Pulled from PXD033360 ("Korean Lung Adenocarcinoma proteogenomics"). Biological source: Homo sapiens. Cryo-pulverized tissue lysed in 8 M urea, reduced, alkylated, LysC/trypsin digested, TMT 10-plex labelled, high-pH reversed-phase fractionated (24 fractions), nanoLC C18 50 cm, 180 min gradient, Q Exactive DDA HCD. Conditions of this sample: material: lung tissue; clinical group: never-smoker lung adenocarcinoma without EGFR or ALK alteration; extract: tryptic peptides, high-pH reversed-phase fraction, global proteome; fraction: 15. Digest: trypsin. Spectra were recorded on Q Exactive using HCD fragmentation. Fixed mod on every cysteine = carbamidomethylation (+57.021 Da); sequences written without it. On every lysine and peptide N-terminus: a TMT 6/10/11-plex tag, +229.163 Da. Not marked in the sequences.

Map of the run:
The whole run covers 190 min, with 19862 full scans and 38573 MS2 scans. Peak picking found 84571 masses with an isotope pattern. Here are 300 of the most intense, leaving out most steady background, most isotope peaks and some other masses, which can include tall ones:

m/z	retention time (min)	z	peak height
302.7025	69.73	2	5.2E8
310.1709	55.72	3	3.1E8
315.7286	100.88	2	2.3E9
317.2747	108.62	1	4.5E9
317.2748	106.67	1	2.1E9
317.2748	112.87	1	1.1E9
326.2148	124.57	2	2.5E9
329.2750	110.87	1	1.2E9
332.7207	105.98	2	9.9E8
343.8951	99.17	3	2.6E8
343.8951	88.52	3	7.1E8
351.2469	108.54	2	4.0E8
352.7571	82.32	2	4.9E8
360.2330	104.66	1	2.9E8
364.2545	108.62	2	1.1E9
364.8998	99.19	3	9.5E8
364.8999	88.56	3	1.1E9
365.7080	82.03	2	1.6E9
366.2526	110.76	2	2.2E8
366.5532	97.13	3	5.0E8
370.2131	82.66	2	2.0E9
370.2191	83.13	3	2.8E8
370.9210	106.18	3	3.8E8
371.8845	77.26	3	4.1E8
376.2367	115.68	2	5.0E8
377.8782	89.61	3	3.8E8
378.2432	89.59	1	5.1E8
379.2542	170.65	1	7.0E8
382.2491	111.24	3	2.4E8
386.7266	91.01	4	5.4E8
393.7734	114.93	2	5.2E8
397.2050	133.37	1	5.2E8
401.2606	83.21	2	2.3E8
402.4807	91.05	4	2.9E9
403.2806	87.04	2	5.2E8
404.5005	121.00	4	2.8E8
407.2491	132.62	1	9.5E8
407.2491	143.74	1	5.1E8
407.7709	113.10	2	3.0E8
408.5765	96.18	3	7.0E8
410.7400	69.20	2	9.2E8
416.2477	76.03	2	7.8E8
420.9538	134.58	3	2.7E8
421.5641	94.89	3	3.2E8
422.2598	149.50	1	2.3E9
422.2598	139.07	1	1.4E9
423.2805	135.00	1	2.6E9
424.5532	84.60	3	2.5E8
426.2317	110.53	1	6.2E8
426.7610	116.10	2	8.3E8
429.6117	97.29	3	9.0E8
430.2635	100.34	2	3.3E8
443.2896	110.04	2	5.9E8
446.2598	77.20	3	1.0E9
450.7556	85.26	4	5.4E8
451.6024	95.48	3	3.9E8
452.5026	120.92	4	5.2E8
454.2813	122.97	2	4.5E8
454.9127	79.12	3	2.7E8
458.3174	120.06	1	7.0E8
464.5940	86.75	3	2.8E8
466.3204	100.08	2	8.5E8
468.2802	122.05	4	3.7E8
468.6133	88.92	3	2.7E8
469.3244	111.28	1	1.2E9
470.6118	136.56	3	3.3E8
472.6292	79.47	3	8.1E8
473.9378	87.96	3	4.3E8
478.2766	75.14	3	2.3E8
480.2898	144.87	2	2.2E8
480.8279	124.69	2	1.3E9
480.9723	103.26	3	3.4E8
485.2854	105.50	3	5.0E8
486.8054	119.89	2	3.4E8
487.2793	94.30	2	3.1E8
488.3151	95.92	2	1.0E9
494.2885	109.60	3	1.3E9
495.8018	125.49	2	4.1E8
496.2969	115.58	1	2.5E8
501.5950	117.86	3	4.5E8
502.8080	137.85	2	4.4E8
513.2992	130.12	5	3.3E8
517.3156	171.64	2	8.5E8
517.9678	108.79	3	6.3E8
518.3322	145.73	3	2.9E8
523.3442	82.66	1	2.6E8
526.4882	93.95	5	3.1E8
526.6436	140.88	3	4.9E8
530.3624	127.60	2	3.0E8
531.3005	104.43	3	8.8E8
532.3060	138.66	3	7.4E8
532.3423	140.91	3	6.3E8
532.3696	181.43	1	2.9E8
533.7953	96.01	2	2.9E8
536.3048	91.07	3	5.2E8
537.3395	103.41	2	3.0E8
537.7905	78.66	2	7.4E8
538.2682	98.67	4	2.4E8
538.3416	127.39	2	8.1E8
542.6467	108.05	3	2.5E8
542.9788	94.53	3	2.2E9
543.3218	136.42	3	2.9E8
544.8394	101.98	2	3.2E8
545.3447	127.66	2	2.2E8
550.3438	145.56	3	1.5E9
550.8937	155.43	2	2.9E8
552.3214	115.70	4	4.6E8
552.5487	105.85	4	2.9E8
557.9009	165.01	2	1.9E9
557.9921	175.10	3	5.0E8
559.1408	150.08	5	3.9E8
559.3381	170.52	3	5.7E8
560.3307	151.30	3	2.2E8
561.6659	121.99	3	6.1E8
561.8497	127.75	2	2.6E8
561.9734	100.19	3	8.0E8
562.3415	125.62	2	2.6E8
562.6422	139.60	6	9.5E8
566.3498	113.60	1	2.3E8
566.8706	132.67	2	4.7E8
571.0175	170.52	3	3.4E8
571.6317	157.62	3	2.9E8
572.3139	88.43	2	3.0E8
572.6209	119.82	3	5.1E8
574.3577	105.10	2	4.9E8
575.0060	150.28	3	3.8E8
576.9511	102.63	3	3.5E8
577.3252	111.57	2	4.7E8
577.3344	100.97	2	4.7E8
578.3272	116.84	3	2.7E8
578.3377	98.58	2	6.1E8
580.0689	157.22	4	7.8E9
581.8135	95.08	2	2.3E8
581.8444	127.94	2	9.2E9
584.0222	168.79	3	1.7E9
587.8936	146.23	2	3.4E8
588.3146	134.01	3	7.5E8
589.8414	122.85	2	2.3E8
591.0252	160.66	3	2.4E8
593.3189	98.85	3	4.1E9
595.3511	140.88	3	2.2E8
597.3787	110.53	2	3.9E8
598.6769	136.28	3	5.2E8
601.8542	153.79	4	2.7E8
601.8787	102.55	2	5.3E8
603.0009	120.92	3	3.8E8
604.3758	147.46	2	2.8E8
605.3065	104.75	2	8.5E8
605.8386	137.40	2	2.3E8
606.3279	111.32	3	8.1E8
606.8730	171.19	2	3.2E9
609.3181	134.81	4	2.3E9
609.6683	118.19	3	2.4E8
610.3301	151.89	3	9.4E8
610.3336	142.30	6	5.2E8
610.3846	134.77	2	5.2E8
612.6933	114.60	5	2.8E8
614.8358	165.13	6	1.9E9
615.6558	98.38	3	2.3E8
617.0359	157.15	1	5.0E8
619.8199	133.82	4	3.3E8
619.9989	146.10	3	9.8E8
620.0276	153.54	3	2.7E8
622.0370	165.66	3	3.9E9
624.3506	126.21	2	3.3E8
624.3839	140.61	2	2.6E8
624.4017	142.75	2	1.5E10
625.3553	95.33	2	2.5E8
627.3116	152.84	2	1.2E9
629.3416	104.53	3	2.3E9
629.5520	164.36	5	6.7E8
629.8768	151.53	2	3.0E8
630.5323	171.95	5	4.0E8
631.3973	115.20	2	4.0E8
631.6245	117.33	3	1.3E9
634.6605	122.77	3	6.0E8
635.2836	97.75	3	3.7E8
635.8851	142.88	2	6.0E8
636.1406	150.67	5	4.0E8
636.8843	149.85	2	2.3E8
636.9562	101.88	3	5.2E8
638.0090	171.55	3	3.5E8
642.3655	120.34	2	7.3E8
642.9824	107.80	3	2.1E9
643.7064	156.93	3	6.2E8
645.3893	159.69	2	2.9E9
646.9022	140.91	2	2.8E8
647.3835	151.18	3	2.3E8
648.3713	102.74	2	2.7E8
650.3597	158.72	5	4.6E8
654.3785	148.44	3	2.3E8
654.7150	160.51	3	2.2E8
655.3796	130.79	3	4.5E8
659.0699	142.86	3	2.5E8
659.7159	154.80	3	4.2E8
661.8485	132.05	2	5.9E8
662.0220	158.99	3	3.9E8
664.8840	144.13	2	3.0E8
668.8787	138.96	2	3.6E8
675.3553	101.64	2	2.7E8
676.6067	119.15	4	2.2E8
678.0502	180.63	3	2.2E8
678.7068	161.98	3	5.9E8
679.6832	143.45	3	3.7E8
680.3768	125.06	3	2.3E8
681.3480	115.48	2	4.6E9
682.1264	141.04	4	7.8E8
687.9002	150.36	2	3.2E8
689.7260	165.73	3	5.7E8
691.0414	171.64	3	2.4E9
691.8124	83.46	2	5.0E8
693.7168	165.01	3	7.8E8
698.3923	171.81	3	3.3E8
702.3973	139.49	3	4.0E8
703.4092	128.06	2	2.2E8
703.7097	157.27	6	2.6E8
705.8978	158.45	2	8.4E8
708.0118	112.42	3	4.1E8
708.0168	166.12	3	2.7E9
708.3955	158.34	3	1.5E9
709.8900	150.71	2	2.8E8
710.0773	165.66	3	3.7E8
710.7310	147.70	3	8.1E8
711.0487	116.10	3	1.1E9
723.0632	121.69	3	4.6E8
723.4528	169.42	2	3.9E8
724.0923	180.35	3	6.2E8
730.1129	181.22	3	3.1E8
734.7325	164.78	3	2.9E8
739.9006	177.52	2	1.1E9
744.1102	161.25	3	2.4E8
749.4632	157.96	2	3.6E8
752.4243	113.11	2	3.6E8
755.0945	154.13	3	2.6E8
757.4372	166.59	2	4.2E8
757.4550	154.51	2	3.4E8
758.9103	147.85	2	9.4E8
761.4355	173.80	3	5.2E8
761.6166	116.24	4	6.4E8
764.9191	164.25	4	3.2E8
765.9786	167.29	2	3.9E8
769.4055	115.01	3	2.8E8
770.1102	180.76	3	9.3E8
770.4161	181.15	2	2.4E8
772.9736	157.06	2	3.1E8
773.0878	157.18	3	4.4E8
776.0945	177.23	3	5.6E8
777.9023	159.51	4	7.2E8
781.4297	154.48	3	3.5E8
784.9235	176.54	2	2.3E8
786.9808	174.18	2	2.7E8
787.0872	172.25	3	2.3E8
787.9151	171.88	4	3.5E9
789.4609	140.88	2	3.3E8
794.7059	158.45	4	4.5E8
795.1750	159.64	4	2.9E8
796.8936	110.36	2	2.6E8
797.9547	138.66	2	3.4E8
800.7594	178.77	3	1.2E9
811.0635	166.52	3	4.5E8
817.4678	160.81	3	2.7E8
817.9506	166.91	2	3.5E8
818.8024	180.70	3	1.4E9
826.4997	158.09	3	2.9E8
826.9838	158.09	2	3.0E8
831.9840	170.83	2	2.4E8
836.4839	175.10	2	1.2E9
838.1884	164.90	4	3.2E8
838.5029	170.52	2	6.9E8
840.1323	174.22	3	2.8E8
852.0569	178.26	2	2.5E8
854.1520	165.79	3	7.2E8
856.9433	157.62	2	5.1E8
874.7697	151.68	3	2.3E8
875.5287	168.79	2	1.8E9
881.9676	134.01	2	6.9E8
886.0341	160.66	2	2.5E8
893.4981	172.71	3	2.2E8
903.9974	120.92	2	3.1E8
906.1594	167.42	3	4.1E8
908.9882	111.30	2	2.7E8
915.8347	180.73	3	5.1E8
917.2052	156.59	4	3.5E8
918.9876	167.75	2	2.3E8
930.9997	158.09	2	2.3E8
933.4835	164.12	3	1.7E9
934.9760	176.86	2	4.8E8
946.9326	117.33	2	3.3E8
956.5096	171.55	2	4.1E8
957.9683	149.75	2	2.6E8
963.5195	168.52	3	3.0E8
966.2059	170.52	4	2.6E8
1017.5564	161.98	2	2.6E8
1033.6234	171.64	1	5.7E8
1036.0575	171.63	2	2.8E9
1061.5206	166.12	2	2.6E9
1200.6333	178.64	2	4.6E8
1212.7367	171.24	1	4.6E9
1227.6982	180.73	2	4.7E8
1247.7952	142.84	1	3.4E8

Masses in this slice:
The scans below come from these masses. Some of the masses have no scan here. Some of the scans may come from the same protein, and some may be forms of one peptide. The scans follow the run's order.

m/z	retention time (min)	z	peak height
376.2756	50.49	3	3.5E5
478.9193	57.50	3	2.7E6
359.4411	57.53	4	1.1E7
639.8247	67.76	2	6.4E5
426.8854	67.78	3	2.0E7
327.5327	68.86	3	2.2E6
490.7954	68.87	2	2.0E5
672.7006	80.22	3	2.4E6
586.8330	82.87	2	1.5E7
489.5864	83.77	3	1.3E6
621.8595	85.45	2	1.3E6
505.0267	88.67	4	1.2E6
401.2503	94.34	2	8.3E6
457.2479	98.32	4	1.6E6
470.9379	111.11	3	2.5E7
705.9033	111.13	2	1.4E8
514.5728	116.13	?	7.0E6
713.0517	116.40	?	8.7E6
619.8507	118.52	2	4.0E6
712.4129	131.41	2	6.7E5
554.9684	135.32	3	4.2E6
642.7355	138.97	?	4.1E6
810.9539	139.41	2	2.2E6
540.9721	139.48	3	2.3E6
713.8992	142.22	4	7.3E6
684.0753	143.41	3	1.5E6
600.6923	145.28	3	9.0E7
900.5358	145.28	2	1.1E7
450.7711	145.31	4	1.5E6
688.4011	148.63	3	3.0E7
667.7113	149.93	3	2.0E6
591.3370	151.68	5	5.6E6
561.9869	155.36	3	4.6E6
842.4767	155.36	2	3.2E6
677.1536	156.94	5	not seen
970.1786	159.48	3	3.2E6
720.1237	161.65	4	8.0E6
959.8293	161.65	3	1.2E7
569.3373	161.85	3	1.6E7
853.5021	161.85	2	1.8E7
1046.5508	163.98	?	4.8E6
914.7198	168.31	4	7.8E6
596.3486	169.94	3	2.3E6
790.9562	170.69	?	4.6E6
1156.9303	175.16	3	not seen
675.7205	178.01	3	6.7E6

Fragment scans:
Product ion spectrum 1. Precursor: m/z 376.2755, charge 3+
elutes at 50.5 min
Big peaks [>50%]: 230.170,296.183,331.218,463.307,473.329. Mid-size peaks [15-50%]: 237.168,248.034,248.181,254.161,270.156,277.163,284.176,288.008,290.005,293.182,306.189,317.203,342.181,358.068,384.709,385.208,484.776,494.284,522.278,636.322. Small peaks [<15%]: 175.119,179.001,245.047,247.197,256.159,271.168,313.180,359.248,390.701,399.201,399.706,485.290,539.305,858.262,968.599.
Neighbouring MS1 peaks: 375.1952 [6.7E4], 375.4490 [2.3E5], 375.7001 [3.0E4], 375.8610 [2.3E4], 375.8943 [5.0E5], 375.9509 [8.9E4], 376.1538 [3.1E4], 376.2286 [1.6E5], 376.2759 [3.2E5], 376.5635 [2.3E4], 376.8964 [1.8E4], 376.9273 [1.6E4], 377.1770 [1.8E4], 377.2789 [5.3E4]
Best hit: none found

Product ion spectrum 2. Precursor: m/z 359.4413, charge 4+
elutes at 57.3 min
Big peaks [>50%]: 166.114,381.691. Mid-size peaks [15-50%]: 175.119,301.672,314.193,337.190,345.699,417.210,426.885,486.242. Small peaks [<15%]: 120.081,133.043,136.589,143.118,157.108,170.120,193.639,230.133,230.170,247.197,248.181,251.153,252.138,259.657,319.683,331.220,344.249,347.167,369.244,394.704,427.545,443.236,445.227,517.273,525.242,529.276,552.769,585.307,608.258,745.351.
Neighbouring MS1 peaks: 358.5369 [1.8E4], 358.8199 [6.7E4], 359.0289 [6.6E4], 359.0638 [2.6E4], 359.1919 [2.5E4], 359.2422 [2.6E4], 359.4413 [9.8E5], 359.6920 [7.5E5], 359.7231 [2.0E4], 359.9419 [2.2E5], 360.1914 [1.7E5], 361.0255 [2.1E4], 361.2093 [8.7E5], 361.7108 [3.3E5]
Best hit: RCTDAVGDRR (99%)
Source protein: Complement component C9 (C9, P02748)
Matched peaks: 133.043 [immonium C(cam)], 157.108 [y1-H2O], 166.114 [y2 2+], 175.119 [y1], 193.639 [b1 2+], 230.170 [intact tag], 252.138 [y4 2+], 301.672 [y5 2+], 314.193 [y2-NH3], 331.220 [y2], 337.190 [y6 2+], 381.691 [b4 2+], 394.704 [y7 2+], 417.210 [b5 2+], 445.227 [y8 2+], 486.242 [y4-NH3], 525.242 [y9 2+], 529.276 [b2-NH3], 552.769 [b8 2+], 585.307 [y5-NH3], 745.351 [b4-NH3]

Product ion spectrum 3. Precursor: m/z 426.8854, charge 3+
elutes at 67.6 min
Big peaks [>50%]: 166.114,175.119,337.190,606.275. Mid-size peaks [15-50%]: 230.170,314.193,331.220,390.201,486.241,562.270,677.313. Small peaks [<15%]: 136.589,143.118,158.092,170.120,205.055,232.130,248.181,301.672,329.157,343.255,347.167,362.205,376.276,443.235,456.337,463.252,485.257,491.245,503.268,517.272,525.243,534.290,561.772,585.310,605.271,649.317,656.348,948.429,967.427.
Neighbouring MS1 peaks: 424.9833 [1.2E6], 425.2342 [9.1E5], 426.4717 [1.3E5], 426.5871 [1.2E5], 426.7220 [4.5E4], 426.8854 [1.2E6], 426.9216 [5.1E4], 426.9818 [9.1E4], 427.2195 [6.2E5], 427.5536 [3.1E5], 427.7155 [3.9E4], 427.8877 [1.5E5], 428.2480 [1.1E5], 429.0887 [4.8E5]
Relative to scan 2, the neutral mass is about 156.10 Da lighter. The peaks in common include that scan's y1, y2, y2 2+, y5 2+ and y6 2+.
Best hit: CTDAVGDRR (99%)
Source protein: Complement component C9 (C9, P02748)
Matched peaks: 158.092 [y1-NH3], 166.114 [y2 2+], 175.119 [y1], 230.170 [intact tag], 301.672 [y5 2+], 314.193 [y2-NH3], 329.157 [int GDR], 331.220 [y2], 337.190 [y6 2+], 362.205 [a1], 390.201 [b1], 463.252 [a2], 485.257 [y4-H2O], 486.241 [y4-NH3], 491.245 [b2], 503.268 [y4], 585.310 [y5-NH3], 606.275 [b3], 649.317 [a4], 656.348 [y6-NH3], 677.313 [b4], 948.429 [b7]

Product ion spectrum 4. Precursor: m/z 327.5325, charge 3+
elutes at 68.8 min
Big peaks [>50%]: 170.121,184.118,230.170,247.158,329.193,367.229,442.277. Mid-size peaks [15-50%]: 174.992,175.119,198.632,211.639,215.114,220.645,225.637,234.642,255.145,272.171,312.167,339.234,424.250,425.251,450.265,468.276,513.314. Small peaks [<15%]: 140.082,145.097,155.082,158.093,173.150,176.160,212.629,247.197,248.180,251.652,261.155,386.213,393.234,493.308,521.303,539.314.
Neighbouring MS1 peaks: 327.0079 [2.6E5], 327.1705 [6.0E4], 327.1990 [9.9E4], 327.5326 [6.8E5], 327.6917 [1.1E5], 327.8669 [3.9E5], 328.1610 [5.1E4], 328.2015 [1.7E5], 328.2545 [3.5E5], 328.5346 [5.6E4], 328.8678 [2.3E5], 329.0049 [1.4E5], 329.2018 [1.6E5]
Best hit: HTALGPR (99%)
Source protein: G-protein-signaling modulator 3 (GPSM3, Q9Y4H4)
Matched peaks: 155.082 [int GP], 158.093 [y1-NH3], 175.119 [y1], 184.118 [b1 2+], 225.637 [b2-H2O 2+], 230.170 [intact tag], 234.642 [b2 2+], 255.145 [y2-NH3], 261.155 [b3-H2O 2+], 272.171 [y2], 312.167 [y3-NH3], 329.193 [y3], 339.234 [a1], 367.229 [b1], 425.251 [y4-NH3], 442.277 [y4], 450.265 [b2-H2O], 468.276 [b2], 513.314 [y5], 521.303 [b3-H2O], 539.314 [b3]

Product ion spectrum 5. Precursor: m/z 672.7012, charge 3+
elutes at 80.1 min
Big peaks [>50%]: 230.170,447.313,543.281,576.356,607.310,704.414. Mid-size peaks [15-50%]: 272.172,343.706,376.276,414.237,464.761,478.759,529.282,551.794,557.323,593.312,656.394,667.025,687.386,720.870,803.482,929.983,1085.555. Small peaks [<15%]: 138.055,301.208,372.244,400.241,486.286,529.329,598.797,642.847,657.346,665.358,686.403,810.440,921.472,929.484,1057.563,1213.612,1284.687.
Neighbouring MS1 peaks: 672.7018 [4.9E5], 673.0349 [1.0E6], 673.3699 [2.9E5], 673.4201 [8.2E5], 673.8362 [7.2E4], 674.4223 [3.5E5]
Best hit: RQQGQEEQVQEAK (99%)
Source protein: Ankyrin-1 (ANK1, P16157)
Matched peaks: 230.170 [intact tag], 343.706 [y4-H2O 2+], 376.276 [y1], 414.237 [b5 2+], 447.313 [y2], 478.759 [b6 2+], 543.281 [b7 2+], 576.356 [y3], 598.797 [b8-NH3 2+], 607.310 [b8 2+], 667.025 [precursor-NH3 3+], 686.403 [y4-H2O], 687.386 [y4-NH3], 704.414 [y4], 720.870 [b10 2+], 803.482 [y5], 810.440 [b5-NH3], 1057.563 [a7], 1085.555 [b7], 1213.612 [b8]

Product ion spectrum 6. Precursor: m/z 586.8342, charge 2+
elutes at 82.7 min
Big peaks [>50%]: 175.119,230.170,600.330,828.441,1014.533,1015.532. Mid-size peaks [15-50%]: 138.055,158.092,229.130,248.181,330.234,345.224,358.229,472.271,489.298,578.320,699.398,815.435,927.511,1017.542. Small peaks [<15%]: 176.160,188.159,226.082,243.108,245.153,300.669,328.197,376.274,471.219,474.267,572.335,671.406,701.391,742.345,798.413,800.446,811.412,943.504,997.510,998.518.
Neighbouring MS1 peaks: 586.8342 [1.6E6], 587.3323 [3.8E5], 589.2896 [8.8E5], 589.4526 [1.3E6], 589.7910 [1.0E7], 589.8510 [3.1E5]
Best hit: QNQVEVAR (99%)
Source protein: Ankyrin-1 (ANK1, P16157)
Matched peaks: 158.092 [y1-NH3], 175.119 [y1], 229.130 [y2-NH3], 230.170 [intact tag], 243.108 [int NQ], 328.197 [y3-NH3], 330.234 [a1], 345.224 [y3], 358.229 [b1], 471.219 [int NQVE], 472.271 [b2], 474.267 [y4], 572.335 [a3], 578.320 [precursor-NH3 2+], 600.330 [b3], 671.406 [a4], 699.398 [b4], 701.391 [y6], 798.413 [y7-NH3], 800.446 [a5], 811.412 [b5-NH3], 815.435 [y7], 828.441 [b5], 927.511 [b6]

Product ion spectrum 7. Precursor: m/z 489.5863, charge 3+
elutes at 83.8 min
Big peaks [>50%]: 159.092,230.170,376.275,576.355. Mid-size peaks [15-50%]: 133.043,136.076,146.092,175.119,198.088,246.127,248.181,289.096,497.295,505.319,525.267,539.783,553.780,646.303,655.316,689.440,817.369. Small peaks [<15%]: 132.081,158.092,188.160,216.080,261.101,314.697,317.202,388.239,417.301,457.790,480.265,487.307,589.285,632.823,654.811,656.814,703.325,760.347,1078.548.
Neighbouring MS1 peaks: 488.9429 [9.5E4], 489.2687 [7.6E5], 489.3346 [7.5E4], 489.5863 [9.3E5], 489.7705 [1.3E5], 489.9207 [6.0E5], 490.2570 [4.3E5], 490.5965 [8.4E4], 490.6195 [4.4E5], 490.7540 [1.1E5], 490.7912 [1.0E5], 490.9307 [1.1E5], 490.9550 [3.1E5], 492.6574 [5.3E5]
Best hit: SYR(me)GGGGGGGGWR (90%)
Source protein: Transformer-2 protein homolog beta (TRA2B, P62995)
Matched peaks: 136.076 [immonium Y], 158.092 [y1-NH3], 159.092 [immonium W], 175.119 [y1], 230.170 [intact tag], 317.202 [b1], 480.265 [b2], 525.267 [b10 2+], 553.780 [b11 2+], 589.285 [y6], 646.303 [y7], 703.325 [y8], 760.347 [y9], 817.369 [y10]

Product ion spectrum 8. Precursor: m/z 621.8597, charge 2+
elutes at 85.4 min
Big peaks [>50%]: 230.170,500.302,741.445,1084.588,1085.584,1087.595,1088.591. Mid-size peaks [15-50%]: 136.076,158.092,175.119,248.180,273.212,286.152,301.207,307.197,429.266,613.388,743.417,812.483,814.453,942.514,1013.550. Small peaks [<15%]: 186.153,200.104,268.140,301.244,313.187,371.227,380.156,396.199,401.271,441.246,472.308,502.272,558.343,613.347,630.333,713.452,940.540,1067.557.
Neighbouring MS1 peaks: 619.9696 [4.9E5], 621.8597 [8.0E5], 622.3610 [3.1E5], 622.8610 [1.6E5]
Best hit: AQALQAQQR (99%)
Source protein: Serologically defined colon cancer antigen 8 (SDCCAG8, Q86SQ7)
Matched peaks: 158.092 [y1-NH3], 175.119 [y1], 200.104 [int QA], 230.170 [intact tag], 273.212 [a1], 286.152 [y2-NH3], 301.207 [b1], 313.187 [int QAL], 401.271 [a2], 429.266 [b2], 441.246 [int QALQ], 472.308 [a3], 500.302 [b3], 502.272 [y4], 613.347 [precursor-NH3 2+], 613.388 [b4], 630.333 [y5], 713.452 [a5], 741.445 [b5], 743.417 [y6], 812.483 [b6], 814.453 [y7], 940.540 [b7], 942.514 [y8]

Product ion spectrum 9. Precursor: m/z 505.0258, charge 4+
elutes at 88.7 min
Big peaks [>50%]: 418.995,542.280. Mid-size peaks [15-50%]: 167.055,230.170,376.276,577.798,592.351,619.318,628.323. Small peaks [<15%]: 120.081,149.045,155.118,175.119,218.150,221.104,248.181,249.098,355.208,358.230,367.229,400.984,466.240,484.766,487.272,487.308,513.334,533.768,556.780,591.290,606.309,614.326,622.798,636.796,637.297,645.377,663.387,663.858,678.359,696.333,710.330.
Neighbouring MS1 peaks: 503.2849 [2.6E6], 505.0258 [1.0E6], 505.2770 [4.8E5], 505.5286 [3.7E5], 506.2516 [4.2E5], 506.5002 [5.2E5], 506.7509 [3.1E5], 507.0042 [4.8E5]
Best hit: HYRGPAGDATVASEK (99%)
Source protein: Neutral amino acid transporter B(0) (SLC1A5, Q15758)
Matched peaks: 230.170 [intact tag], 367.229 [b1], 376.276 [y1], 484.766 [b7 2+], 487.308 [y2-H2O], 533.768 [b8-NH3 2+], 542.280 [b8 2+], 577.798 [b9 2+], 592.351 [y3], 619.318 [b10-H2O 2+], 628.323 [b10 2+], 645.377 [y4-H2O], 663.387 [y4]

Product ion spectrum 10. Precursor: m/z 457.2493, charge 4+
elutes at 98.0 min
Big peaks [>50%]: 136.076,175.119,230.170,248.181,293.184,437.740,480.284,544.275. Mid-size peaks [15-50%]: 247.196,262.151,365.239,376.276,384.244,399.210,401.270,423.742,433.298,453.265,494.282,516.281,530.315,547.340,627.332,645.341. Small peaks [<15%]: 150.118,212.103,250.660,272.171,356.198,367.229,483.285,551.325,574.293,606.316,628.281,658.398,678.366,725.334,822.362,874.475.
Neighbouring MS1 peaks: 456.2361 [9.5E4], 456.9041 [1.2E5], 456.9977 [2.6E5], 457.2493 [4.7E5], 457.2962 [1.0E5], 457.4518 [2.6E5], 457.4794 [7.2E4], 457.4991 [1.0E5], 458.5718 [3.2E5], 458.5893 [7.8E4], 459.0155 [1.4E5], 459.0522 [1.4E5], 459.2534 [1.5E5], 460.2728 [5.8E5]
Best hit: NRYPNILPNDHSR at M+1 (99%)
Source protein: Receptor-type tyrosine-protein phosphatase epsilon (PTPRE, P23469)
Matched peaks: 136.076 [immonium Y], 175.119 [y1], 230.170 [intact tag], 250.660 [b2 2+], 262.151 [y2], 399.210 [y3], 437.740 [b5 2+], 483.285 [b2-NH3], 494.282 [b6 2+], 628.281 [y5], 725.334 [y6], 874.475 [b5]

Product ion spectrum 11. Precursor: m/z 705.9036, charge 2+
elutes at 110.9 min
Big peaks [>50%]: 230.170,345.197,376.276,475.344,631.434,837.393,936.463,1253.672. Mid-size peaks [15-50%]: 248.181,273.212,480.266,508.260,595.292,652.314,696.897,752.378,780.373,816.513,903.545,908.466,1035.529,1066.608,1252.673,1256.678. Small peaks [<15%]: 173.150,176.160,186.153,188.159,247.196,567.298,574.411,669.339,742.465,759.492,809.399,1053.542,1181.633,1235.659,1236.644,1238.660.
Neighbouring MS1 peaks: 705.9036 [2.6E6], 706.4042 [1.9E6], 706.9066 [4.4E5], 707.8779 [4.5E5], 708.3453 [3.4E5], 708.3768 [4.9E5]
Best hit: DYSGQGVVK (99%)
Source protein: WD repeat-containing protein 1 (WDR1, O75083)
Matched peaks: 230.170 [intact tag], 345.197 [b1], 376.276 [y1], 475.344 [y2], 480.266 [a2], 508.260 [b2], 567.298 [a3], 574.411 [y3], 595.292 [b3], 631.434 [y4], 652.314 [b4], 696.897 [precursor-H2O 2+], 742.465 [y5-NH3], 752.378 [a5], 759.492 [y5], 780.373 [b5], 809.399 [a6], 816.513 [y6], 837.393 [b6], 903.545 [y7], 908.466 [a7], 936.463 [b7], 1035.529 [b8], 1066.608 [y8]

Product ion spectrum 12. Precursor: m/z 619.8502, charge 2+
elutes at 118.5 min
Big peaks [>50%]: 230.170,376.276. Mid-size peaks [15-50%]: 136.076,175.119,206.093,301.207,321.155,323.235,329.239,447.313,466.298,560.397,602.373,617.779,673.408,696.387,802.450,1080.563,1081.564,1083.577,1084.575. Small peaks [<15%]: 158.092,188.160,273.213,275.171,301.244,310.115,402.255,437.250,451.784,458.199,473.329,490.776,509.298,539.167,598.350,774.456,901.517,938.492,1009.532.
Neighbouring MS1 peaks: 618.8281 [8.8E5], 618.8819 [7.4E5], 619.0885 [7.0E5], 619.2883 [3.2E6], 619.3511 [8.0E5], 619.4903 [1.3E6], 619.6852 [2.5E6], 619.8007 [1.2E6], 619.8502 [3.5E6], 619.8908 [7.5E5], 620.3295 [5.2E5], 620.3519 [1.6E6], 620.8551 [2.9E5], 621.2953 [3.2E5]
Best hit: ATLSAEVYR (99%)
Source protein: Nucleolar protein 11 (NOL11, Q9H8H0)
Matched peaks: 136.076 [immonium Y], 158.092 [y1-NH3], 175.119 [y1], 230.170 [intact tag], 273.213 [a1], 301.207 [b1], 321.155 [y2-NH3], 402.255 [b2], 437.250 [y3], 602.373 [b4], 673.408 [b5], 774.456 [a6], 802.450 [b6], 901.517 [b7], 938.492 [y8]

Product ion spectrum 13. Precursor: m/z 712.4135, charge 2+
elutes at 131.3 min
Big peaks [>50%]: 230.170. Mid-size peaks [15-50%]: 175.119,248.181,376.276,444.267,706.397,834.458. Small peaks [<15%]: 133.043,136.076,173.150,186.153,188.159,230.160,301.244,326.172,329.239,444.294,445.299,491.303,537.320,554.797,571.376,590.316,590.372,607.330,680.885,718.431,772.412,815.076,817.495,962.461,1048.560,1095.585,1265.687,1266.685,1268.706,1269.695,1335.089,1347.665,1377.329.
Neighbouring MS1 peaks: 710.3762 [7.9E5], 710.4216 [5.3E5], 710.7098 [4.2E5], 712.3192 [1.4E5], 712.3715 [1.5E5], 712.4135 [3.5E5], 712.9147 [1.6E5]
Best hit: VDYVQVDK (99%)
Source protein: GRB2-associated-binding protein 2 (GAB2, Q9UQC2)
Matched peaks: 136.076 [immonium Y], 230.170 [intact tag], 301.244 [a1], 329.239 [b1], 376.276 [y1], 444.267 [b2], 491.303 [y2], 590.372 [y3], 607.330 [b3], 706.397 [b4], 718.431 [y4], 817.495 [y5], 834.458 [b5], 1048.560 [b7], 1095.585 [y7]

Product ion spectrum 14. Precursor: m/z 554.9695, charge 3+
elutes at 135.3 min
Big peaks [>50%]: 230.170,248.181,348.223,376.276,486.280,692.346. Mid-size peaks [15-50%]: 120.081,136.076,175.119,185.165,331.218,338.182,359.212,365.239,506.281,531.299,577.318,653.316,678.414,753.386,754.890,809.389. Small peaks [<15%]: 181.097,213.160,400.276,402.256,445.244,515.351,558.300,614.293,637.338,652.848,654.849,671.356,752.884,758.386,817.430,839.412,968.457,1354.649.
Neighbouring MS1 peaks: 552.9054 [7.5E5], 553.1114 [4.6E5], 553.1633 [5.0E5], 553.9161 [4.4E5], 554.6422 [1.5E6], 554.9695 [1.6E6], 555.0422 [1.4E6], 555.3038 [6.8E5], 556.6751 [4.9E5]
Best hit: EFADFEYRK (99%)
Source protein: Protein LSM14 homolog A (LSM14A, Q8ND56)
Matched peaks: 120.081 [immonium F], 136.076 [immonium Y], 230.170 [intact tag], 331.218 [a1], 348.223 [y3 2+], 359.212 [b1], 376.276 [y1], 486.280 [y5 2+], 506.281 [b2], 515.351 [y2-NH3], 577.318 [b3], 652.848 [y8 2+], 678.414 [y3-NH3], 692.346 [b4], 839.412 [b5], 968.457 [b6]

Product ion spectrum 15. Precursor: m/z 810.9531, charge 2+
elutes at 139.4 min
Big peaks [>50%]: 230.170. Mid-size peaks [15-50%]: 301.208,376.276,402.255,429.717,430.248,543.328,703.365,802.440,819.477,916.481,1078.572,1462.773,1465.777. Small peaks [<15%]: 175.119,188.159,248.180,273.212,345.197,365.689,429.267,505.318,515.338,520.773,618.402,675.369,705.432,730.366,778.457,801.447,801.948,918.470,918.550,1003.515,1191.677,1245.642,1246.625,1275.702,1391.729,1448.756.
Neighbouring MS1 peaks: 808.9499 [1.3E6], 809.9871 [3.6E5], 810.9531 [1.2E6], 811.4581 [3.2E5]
Best hit: AELCVNSLEK (99%)
Source protein: Pro-cathepsin H (CTSH, P09668)
Matched peaks: 230.170 [intact tag], 273.212 [a1], 301.208 [b1], 376.276 [y1], 402.255 [a2], 430.248 [b2], 505.318 [y2], 515.338 [a3], 543.328 [b3], 618.402 [y3], 675.369 [a4], 703.365 [b4], 705.432 [y4], 801.948 [precursor-H2O 2+], 802.440 [b5], 819.477 [y5], 916.481 [b6], 918.550 [y6], 1003.515 [b7], 1078.572 [y7], 1191.677 [y8], 1245.642 [b9]

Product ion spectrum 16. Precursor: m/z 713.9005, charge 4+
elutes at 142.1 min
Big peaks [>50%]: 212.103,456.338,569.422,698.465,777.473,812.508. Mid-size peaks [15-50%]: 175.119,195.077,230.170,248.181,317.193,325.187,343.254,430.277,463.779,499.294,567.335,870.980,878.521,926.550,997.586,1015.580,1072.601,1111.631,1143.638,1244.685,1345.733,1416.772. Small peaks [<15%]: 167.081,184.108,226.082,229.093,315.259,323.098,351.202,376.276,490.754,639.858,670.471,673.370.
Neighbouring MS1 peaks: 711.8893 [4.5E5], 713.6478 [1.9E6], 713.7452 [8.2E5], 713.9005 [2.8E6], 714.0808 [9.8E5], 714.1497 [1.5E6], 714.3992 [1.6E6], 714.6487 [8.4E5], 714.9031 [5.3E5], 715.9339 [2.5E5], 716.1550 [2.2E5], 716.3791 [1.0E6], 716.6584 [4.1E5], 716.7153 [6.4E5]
Best hit: LLLENNANPNLATTAGHTPLHIAAR at M+1 (99%)
Source protein: Ankyrin-1 (ANK1, P16157)
Matched peaks: 175.119 [y1], 184.108 [int NP-CO], 212.103 [int NP], 229.093 [int NN], 230.170 [intact tag], 315.259 [a1], 317.193 [y3], 325.187 [int PNL], 343.254 [b1], 430.277 [y4], 456.338 [b2], 567.335 [y5], 569.422 [b3], 670.471 [a4], 673.370 [y13 2+], 698.465 [b4], 777.473 [y7], 812.508 [b5], 870.980 [y17 2+], 878.521 [y8], 926.550 [b6], 997.586 [b7], 1015.580 [y9], 1072.601 [y10], 1111.631 [b8], 1143.638 [y11], 1244.685 [y12], 1345.733 [y13], 1416.772 [y14]

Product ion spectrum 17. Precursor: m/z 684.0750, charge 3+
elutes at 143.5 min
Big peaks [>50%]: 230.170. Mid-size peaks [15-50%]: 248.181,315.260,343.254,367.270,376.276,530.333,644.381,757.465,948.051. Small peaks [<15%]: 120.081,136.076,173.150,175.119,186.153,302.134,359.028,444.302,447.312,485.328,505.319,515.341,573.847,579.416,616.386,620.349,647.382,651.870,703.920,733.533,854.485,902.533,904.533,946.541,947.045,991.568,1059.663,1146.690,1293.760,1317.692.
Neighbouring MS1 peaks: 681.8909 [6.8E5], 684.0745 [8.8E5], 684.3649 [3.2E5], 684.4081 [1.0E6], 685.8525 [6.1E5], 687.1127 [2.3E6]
Best hit: ITAEIFSPNDKK (99%)
Source protein: Oxysterol-binding protein-related protein 9 (OSBPL9, Q96SU4)
Matched peaks: 120.081 [immonium F], 230.170 [intact tag], 302.134 [int TAE], 315.260 [a1], 343.254 [b1], 367.270 [y2 2+], 376.276 [y1], 444.302 [b2], 515.341 [b3], 530.333 [y5 2+], 573.847 [y6 2+], 616.386 [a4], 644.381 [b4], 647.382 [y7 2+], 703.920 [y8 2+], 733.533 [y2], 757.465 [b5], 854.485 [y11 2+], 904.533 [b6], 991.568 [b7], 1059.663 [y5], 1146.690 [y6], 1293.760 [y7], 1317.692 [b10]

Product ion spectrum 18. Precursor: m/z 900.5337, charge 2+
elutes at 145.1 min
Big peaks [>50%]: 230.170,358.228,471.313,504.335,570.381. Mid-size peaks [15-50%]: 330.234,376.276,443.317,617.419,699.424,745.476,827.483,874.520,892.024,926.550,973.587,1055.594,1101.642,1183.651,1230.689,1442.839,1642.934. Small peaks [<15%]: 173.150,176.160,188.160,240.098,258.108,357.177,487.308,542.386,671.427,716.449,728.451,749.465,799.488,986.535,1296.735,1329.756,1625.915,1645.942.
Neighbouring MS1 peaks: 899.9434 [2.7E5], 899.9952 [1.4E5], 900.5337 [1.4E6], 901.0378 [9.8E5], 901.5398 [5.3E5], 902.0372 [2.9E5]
Best hit: QLVEQVEQIQK (99%)
Source protein: Transmembrane emp24 domain-containing protein 9 (TMED9, Q9BVK6)
Matched peaks: 230.170 [intact tag], 240.098 [int EQ-H2O], 258.108 [int EQ], 330.234 [a1], 357.177 [int VEQ], 358.228 [b1], 376.276 [y1], 443.317 [a2], 471.313 [b2], 487.308 [y2-NH3], 504.335 [y2], 542.386 [a3], 570.381 [b3], 617.419 [y3], 671.427 [a4], 699.424 [b4], 728.451 [y4-NH3], 745.476 [y4], 799.488 [a5], 827.483 [b5], 874.520 [y5], 892.024 [precursor-NH3 2+], 926.550 [b6], 973.587 [y6], 1055.594 [b7], 1101.642 [y7], 1183.651 [b8], 1230.689 [y8], 1296.735 [b9], 1329.756 [y9], 1442.839 [y10]

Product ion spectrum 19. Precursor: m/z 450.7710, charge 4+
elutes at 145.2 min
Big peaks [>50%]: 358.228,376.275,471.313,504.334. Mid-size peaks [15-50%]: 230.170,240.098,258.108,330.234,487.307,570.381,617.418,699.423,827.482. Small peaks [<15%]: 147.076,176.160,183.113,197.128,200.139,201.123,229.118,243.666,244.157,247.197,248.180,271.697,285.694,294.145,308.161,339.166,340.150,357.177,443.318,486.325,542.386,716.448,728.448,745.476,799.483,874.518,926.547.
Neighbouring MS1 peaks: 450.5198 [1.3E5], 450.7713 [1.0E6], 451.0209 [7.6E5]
Same neutral mass as scan 18, at another charge and at about the same time. The peaks in common include scan 18's b4, b5, b6, y1, y2, y3, y4 and y5.
Best hit: QLVEQVEQIQK (99%)
Source protein: Transmembrane emp24 domain-containing protein 9 (TMED9, Q9BVK6)
Matched peaks: 201.123 [int VE-CO], 229.118 [int VE], 230.170 [intact tag], 240.098 [int EQ-H2O], 244.157 [y2-NH3 2+], 258.108 [int EQ], 330.234 [a1], 339.166 [int VEQ-H2O], 357.177 [int VEQ], 358.228 [b1], 376.275 [y1], 443.318 [a2], 471.313 [b2], 486.325 [y2-H2O], 504.334 [y2], 542.386 [a3], 570.381 [b3], 617.418 [y3], 699.423 [b4], 728.448 [y4-NH3], 745.476 [y4], 799.483 [a5], 827.482 [b5], 874.518 [y5], 926.547 [b6]

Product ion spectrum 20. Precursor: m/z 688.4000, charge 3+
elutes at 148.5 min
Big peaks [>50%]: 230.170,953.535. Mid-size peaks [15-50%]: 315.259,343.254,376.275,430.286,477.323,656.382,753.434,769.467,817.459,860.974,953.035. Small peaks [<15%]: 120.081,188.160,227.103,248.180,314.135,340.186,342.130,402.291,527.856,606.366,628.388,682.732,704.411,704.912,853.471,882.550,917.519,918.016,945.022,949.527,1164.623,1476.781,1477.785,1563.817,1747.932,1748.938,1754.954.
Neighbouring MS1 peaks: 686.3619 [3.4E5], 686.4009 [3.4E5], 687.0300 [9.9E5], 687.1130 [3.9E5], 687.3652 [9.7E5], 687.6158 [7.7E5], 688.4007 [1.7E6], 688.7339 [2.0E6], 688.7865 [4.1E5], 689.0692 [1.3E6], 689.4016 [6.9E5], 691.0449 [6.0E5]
Best hit: LSPELLNTGRFETK (99%)
Source protein: Hexokinase-2 (HK2, P52789)
Matched peaks: 120.081 [immonium F], 227.103 [int PE], 230.170 [intact tag], 314.135 [int SPE], 315.259 [a1], 340.186 [int PEL], 343.254 [b1], 376.275 [y1], 402.291 [a2], 430.286 [b2], 477.323 [y2], 606.366 [y3], 628.388 [a4], 656.382 [b4], 682.732 [precursor-NH3 3+], 704.411 [y10 2+], 704.912 [y10 2+ iso1], 753.434 [y4], 769.467 [b5], 817.459 [y12 2+], 860.974 [y13 2+], 882.550 [b6], 949.527 [y6-NH3], 1164.623 [y8-NH3]

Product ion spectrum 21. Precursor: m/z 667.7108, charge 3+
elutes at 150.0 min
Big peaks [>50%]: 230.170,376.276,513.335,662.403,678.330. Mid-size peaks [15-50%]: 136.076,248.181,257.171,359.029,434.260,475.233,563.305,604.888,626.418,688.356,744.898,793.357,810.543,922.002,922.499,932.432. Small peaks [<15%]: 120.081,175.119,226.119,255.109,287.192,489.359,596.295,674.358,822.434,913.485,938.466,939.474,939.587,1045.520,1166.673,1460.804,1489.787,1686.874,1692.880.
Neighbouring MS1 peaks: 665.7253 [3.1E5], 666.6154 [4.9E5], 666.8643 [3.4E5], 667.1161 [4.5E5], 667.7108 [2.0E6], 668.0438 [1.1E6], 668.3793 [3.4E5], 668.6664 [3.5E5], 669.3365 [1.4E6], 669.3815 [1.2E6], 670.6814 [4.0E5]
Best hit: GFEDDRIEALLHK (99%)
Source protein: Presequence protease, mitochondrial (PITRM1, Q5JRX3)
Matched peaks: 120.081 [immonium F], 230.170 [intact tag], 257.171 [y2 2+], 287.192 [b1], 376.276 [y1], 434.260 [b2], 475.233 [b6 2+], 513.335 [y2], 563.305 [b3], 596.295 [b8 2+], 604.888 [y8 2+], 626.418 [y3], 662.403 [y9 2+], 678.330 [b4], 688.356 [b10 2+], 744.898 [b11 2+], 793.357 [b5], 810.543 [y5], 932.432 [b6-NH3], 939.587 [y6], 1045.520 [b7-NH3]

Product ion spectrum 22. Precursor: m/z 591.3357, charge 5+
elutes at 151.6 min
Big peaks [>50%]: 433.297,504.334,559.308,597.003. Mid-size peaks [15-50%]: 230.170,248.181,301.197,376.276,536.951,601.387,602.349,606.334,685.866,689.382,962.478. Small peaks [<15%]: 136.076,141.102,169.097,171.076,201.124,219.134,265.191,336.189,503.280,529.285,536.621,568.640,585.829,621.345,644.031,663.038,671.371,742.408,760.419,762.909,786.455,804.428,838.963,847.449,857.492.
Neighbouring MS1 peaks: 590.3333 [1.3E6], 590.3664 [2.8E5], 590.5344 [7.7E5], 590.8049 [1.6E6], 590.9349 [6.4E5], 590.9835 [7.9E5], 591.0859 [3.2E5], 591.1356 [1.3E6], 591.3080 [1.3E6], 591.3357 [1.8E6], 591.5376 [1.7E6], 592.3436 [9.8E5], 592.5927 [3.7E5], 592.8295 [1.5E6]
Best hit: LARDEGWLAEHM(ox)LILGITSPAGK (90%)
Source protein: Phosphoenolpyruvate carboxykinase [GTP], mitochondrial (PCK2, Q16822)
Matched peaks: 230.170 [intact tag], 301.197 [y4 2+], 376.276 [y1], 433.297 [y2], 504.334 [y3], 529.285 [b7 2+], 585.829 [b8 2+], 601.387 [y4], 621.345 [b9 2+], 685.866 [b10 2+]

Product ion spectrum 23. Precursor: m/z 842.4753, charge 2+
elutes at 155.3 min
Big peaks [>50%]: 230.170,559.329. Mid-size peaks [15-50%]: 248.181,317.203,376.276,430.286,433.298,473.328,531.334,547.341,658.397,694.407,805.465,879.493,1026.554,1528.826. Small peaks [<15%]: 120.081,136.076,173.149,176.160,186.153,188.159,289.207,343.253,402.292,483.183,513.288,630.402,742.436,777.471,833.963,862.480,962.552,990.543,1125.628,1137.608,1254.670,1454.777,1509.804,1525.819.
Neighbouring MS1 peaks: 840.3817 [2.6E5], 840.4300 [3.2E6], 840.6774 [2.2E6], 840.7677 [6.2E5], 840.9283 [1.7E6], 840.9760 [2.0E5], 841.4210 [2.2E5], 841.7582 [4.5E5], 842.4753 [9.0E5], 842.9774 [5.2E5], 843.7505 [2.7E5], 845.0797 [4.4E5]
Best hit: SIEVFGQFNGK (99%)
Source protein: Complement component C9 (C9, P02748)
Matched peaks: 120.081 [immonium F], 230.170 [intact tag], 289.207 [a1], 317.203 [b1], 376.276 [y1], 402.292 [a2], 430.286 [b2], 433.298 [y2], 531.334 [a3], 547.341 [y3], 559.329 [b3], 630.402 [a4], 658.397 [b4], 694.407 [y4], 777.471 [a5], 805.465 [b5], 833.963 [precursor-NH3 2+], 862.480 [b6], 879.493 [y6], 962.552 [a7], 990.543 [b7], 1026.554 [y7], 1125.628 [y8], 1137.608 [b8], 1254.670 [y9]

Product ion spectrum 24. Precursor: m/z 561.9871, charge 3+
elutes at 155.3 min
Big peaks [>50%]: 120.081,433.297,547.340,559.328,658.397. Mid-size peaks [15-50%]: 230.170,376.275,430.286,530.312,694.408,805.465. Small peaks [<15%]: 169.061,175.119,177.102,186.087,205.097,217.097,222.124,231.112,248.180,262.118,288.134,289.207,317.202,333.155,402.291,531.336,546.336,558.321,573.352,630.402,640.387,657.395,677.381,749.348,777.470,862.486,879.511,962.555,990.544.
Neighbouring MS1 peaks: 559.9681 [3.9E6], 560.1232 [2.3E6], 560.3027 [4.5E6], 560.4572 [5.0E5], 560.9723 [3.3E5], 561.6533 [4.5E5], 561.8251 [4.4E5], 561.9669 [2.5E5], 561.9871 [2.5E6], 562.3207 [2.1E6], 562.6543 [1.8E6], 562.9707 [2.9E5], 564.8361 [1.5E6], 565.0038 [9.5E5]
Same neutral mass as scan 23, at another charge and at about the same time. Recurring here: scan 23's b4, b5, b6, b7, y1, y2, y3 and y4.
Best hit: SIEVFGQFNGK (99%)
Source protein: Complement component C9 (C9, P02748)
Matched peaks: 120.081 [immonium F], 177.102 [int FG-CO], 186.087 [int GQ], 205.097 [int FG], 230.170 [intact tag], 262.118 [int FN], 289.207 [a1], 317.202 [b1], 333.155 [int FGQ], 376.275 [y1], 402.291 [a2], 430.286 [b2], 433.297 [y2], 530.312 [y3-NH3], 531.336 [a3], 547.340 [y3], 559.328 [b3], 630.402 [a4], 640.387 [b4-H2O], 658.397 [b4], 677.381 [y4-NH3], 694.408 [y4], 777.470 [a5], 805.465 [b5], 862.486 [b6], 962.555 [a7], 990.544 [b7]

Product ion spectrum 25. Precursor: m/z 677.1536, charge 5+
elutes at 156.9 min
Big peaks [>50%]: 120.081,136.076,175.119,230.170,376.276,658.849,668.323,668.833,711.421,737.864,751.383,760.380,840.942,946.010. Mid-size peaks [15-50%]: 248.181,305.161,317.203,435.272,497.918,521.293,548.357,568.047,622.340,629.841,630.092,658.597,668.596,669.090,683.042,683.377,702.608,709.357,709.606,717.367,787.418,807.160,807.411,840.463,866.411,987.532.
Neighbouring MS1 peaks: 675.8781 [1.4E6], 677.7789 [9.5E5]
Best hit: SFGTEDRPTDRPIPPRDEVFEYIIFR (99%)
Source protein: Protein LSM14 homolog A (LSM14A, Q8ND56)
Matched peaks: 120.081 [immonium F], 136.076 [immonium Y], 175.119 [y1], 230.170 [intact tag], 305.161 [y2-NH3], 317.203 [b1], 435.272 [y3], 497.918 [b11 3+], 521.293 [b3], 548.357 [y4], 622.340 [b4], 668.323 [b10 2+], 683.042 [y16 3+], 683.377 [y16 3+ iso1], 711.421 [y5], 737.864 [b11-NH3 2+], 751.383 [b5], 787.418 [y19 3+], 840.463 [y6], 840.942 [y13 2+], 866.411 [b6], 946.010 [y15 2+], 987.532 [y7]

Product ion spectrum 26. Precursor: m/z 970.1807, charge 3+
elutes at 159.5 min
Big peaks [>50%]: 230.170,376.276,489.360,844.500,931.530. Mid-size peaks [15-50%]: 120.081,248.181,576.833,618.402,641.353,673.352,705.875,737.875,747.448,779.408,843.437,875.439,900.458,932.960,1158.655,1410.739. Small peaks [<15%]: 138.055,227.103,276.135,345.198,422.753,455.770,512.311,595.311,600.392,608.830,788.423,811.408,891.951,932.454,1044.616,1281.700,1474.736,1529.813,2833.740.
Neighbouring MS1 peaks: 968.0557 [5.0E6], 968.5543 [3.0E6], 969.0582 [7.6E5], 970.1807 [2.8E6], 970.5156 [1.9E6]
Best hit: DRQM(ox)VVLEEEFQNISPEELK at M+1 (99%)
Source protein: Glia maturation factor gamma (GMFG, O60234)
Matched peaks: 120.081 [immonium F], 227.103 [int PE], 230.170 [intact tag], 276.135 [int FQ], 345.198 [b1], 376.276 [y1], 422.753 [y5 2+], 489.360 [y2], 600.392 [y3-H2O], 608.830 [b8 2+], 618.402 [y3], 673.352 [b9 2+], 737.875 [b10 2+], 747.448 [y4], 811.408 [b11 2+], 844.500 [y5], 875.439 [b12 2+], 931.530 [y6], 932.454 [b13 2+], 932.960 [b13 2+ iso1], 1044.616 [y7], 1158.655 [y8], 1281.700 [b9-CH4SO], 1410.739 [b10-CH4SO], 1474.736 [b10]

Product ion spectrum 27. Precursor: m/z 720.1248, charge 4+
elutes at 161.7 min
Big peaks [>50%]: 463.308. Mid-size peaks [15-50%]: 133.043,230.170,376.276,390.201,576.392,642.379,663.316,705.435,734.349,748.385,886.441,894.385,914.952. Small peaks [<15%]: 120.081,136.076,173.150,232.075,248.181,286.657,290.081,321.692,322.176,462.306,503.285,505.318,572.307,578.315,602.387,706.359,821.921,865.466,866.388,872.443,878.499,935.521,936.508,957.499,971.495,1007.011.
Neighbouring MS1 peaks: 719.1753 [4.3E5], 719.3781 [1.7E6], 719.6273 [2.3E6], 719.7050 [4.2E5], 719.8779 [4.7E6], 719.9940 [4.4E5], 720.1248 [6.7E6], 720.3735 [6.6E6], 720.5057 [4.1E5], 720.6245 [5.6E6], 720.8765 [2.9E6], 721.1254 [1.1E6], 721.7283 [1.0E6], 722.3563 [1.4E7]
Best hit: CLCACPFKFEGIACEISK (99%)
Source protein: Complement component C9 (C9, P02748)
Matched peaks: 120.081 [immonium F], 133.043 [immonium C(cam)], 230.170 [intact tag], 232.075 [int CA], 290.081 [int CE], 376.276 [y1], 390.201 [b1], 463.308 [y2], 503.285 [b2], 576.392 [y3], 602.387 [int PFK], 663.316 [b3], 705.435 [y4], 706.359 [a4], 734.349 [b4], 748.385 [b8 2+], 821.921 [b9 2+], 865.466 [y5], 866.388 [a5], 878.499 [int PFKFE], 886.441 [b10 2+], 894.385 [b5], 914.952 [b11 2+], 935.521 [y12-NH3 2+], 936.508 [y6], 971.495 [b12 2+], 1007.011 [b13 2+]

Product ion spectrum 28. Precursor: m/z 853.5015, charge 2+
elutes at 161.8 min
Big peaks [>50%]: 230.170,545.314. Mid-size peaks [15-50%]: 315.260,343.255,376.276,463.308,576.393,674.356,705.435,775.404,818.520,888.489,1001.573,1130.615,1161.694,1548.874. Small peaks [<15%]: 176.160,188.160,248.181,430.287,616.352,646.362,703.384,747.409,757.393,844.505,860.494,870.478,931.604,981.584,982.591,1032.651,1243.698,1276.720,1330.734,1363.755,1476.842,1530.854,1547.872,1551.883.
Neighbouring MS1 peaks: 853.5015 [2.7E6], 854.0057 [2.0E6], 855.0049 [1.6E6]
Best hit: LSDETLLEISK (99%)
Source protein: Hexokinase-2 (HK2, P52789)
Matched peaks: 230.170 [intact tag], 315.260 [a1], 343.255 [b1], 376.276 [y1], 430.287 [b2], 463.308 [y2], 545.314 [b3], 576.393 [y3], 646.362 [a4], 674.356 [b4], 705.435 [y4], 747.409 [a5], 757.393 [b5-H2O], 775.404 [b5], 818.520 [y5], 844.505 [precursor-H2O 2+], 860.494 [a6], 870.478 [b6-H2O], 888.489 [b6], 931.604 [y6], 1001.573 [b7], 1032.651 [y7], 1130.615 [b8], 1161.694 [y8], 1243.698 [b9], 1276.720 [y9], 1330.734 [b10], 1363.755 [y10]

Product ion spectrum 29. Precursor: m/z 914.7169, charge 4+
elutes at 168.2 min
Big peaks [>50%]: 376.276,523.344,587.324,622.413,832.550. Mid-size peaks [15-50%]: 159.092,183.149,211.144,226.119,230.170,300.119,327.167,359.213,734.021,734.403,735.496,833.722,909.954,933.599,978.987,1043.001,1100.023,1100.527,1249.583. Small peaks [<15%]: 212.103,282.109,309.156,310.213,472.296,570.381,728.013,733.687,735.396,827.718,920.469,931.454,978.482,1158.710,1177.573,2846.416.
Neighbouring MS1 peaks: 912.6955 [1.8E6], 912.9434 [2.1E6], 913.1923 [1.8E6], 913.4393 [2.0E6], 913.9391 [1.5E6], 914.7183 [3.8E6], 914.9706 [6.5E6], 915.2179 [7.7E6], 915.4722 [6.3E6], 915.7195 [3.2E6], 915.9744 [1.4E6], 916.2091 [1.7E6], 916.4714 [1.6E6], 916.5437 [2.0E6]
Best hit: ELDFWQEGWRLEHENPSDPQTPLVFK (99%)
Source protein: Presequence protease, mitochondrial (PITRM1, Q5JRX3)
Matched peaks: 159.092 [immonium W], 183.149 [int PL-CO], 211.144 [int PL], 212.103 [int NP], 226.119 [int PQ], 230.170 [intact tag], 282.109 [int PSD-H2O], 300.119 [int PSD], 309.156 [int PQT-H2O], 310.213 [int PLV], 327.167 [int PQT], 359.213 [b1], 376.276 [y1], 472.296 [b2], 523.344 [y2], 587.324 [b3], 622.413 [y3], 733.687 [b15 3+], 734.021 [b15 3+ iso1], 735.496 [y4], 832.550 [y5], 909.954 [b12 2+], 920.469 [b5], 933.599 [y6], 978.482 [b13 2+], 978.987 [b13 2+ iso1], 1043.001 [b14 2+], 1100.023 [b15 2+], 1100.527 [b15 2+ iso1], 1158.710 [y8], 1177.573 [b7], 1249.583 [b18 2+]

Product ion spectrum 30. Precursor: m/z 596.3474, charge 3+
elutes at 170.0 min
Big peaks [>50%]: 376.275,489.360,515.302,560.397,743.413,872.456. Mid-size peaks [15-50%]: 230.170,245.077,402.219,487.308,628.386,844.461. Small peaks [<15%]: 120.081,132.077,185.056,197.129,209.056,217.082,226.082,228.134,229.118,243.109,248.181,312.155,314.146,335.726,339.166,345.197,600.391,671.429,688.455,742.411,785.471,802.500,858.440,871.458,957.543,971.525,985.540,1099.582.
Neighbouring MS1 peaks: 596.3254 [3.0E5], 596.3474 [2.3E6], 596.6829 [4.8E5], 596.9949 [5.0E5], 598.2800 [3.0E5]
Best hit: DGLIDELNQALK (99%)
Source protein: Enoyl-CoA hydratase, mitochondrial (ECHS1, P30084)
Matched peaks: 217.082 [int DE-CO], 228.134 [int LN], 229.118 [int ID], 230.170 [intact tag], 243.109 [int NQ], 245.077 [int DE], 314.146 [int NQA], 345.197 [b1], 376.275 [y1], 402.219 [b2], 487.308 [a3], 489.360 [y2], 515.302 [b3], 560.397 [y3], 600.391 [a4], 628.386 [b4], 671.429 [y4-NH3], 688.455 [y4], 743.413 [b5], 785.471 [y5-NH3], 802.500 [y5], 844.461 [a6], 872.456 [b6], 957.543 [a7], 985.540 [b7], 1099.582 [b8]

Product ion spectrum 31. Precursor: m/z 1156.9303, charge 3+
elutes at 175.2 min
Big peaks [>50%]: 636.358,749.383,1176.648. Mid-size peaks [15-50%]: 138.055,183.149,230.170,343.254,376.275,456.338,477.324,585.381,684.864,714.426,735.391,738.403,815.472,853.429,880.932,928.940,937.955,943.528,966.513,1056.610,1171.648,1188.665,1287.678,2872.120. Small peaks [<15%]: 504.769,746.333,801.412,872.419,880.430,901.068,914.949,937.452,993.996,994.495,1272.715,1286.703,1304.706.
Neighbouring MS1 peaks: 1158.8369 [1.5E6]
Best hit: LLEETQLDM(ox)NEFDNLLQPIIDTCTK at M+1 (95%)
Source protein: Calcium homeostasis endoplasmic reticulum protein (CHERP, Q8IWX8)
Matched peaks: 230.170 [intact tag], 343.254 [b1], 376.275 [y1], 456.338 [b2], 477.324 [y2], 585.381 [b3], 714.426 [b4], 738.403 [y4], 815.472 [b5], 853.429 [y5], 943.528 [b6], 966.513 [y6], 1056.610 [b7], 1171.648 [b8], 1176.648 [y8], 1286.703 [y9-H2O], 1287.678 [y9-NH3], 1304.706 [y9]

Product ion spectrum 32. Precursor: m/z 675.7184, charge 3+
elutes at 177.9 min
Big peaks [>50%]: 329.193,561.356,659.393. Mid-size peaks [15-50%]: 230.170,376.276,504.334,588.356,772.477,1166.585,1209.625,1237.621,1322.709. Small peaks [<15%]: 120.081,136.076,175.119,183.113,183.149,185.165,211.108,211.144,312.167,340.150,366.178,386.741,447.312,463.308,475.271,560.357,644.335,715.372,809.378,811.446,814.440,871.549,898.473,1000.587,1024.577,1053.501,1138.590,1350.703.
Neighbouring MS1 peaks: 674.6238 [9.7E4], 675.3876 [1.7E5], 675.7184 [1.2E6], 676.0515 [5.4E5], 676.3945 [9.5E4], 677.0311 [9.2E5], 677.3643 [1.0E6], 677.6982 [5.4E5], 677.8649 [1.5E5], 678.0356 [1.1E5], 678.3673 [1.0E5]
Best hit: SGTLALVEPLVASLDPGR at M+1 (90%)
Source protein: NAD(+) hydrolase SARM1 (SARM1, Q6SZW1)
Matched peaks: 175.119 [y1], 230.170 [intact tag], 312.167 [y3-NH3], 329.193 [y3], 475.271 [b3], 560.357 [a4], 561.356 [a4 iso1], 588.356 [b4], 644.335 [y6], 659.393 [b5], 715.372 [y7], 772.477 [b6], 814.440 [y8], 871.549 [b7], 1000.587 [b8], 1024.577 [y10]

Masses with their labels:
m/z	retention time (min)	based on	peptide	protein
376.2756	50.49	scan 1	no label	-
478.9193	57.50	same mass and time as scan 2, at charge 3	RCTDAVGDRR	C9
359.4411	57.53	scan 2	RCTDAVGDRR	C9
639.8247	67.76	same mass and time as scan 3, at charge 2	CTDAVGDRR	C9
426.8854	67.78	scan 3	CTDAVGDRR	C9
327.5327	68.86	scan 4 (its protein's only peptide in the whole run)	HTALGPR	GPSM3 (rests on one peptide)
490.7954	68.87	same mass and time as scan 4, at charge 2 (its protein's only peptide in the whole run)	HTALGPR	GPSM3 (rests on one peptide)
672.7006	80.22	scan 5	RQQGQEEQVQEAK	ANK1
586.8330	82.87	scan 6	QNQVEVAR	ANK1
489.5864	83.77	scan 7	SYR(me)GGGGGGGGWR	TRA2B
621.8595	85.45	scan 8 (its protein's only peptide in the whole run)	AQALQAQQR	SDCCAG8 (rests on one peptide)
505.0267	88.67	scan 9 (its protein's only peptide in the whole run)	HYRGPAGDATVASEK	SLC1A5 (rests on one peptide)
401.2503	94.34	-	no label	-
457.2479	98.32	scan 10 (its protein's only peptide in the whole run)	NRYPNILPNDHSR at M+1	PTPRE (rests on one peptide)
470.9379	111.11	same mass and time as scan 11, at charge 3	DYSGQGVVK	WDR1
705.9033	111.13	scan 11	DYSGQGVVK	WDR1
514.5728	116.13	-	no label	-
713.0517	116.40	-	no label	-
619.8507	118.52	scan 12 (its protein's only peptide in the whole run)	ATLSAEVYR	NOL11 (rests on one peptide)
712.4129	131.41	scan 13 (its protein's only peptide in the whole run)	VDYVQVDK	GAB2 (rests on one peptide)
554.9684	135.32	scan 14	EFADFEYRK	LSM14A
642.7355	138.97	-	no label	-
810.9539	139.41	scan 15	AELCVNSLEK	CTSH
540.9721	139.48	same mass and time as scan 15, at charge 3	AELCVNSLEK	CTSH
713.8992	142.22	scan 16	LLLENNANPNLATTAGHTPLHIAAR at M+1	ANK1
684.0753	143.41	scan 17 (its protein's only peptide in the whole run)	ITAEIFSPNDKK	OSBPL9 (rests on one peptide)
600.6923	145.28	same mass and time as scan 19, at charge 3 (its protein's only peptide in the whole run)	QLVEQVEQIQK	TMED9 (rests on one peptide)
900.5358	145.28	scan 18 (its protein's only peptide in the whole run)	QLVEQVEQIQK	TMED9 (rests on one peptide)
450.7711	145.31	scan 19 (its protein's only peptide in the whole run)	QLVEQVEQIQK	TMED9 (rests on one peptide)
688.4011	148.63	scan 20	LSPELLNTGRFETK	HK2
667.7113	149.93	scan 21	GFEDDRIEALLHK	PITRM1
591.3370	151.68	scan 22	LARDEGWLAEHM(ox)LILGITSPAGK	PCK2
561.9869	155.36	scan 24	SIEVFGQFNGK	C9
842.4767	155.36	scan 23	SIEVFGQFNGK	C9
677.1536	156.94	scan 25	SFGTEDRPTDRPIPPRDEVFEYIIFR	LSM14A
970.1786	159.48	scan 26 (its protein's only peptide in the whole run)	DRQM(ox)VVLEEEFQNISPEELK at M+1	GMFG (rests on one peptide)
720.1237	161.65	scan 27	CLCACPFKFEGIACEISK	C9
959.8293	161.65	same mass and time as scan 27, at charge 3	CLCACPFKFEGIACEISK	C9
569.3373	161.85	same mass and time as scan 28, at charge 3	LSDETLLEISK	HK2
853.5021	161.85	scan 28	LSDETLLEISK	HK2
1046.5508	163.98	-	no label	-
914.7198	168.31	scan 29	ELDFWQEGWRLEHENPSDPQTPLVFK	PITRM1
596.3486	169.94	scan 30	DGLIDELNQALK	ECHS1
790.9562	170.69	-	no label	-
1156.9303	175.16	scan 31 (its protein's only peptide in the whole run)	LLEETQLDM(ox)NEFDNLLQPIIDTCTK at M+1	CHERP (rests on one peptide)
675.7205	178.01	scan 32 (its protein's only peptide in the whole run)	SGTLALVEPLVASLDPGR at M+1	SARM1 (rests on one peptide)

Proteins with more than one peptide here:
- Scans 2, 3, 23, 24 and 27: 4 peptides of Complement component C9 (C9, P02748). These scans cover residues 66-86 and 526-543 of its 559 residues.
- Scans 5, 6 and 16: 3 peptides of Ankyrin-1 (ANK1, P16157). These scans cover residues 488-512, 612-619 and 1778-1790 of its 1881 residues.
- Scans 14 and 25: 2 peptides of Protein LSM14 homolog A (LSM14A, Q8ND56). These scans cover residues 43-68 and 449-457 of its 463 residues.
- Scans 20 and 28: 2 peptides of Hexokinase-2 (HK2, P52789). These scans cover residues 31-41 and 324-337 of its 917 residues.
- Scans 21 and 29: 2 peptides of Presequence protease, mitochondrial (PITRM1, Q5JRX3). These scans cover residues 174-199 and 419-431 of its 1037 residues.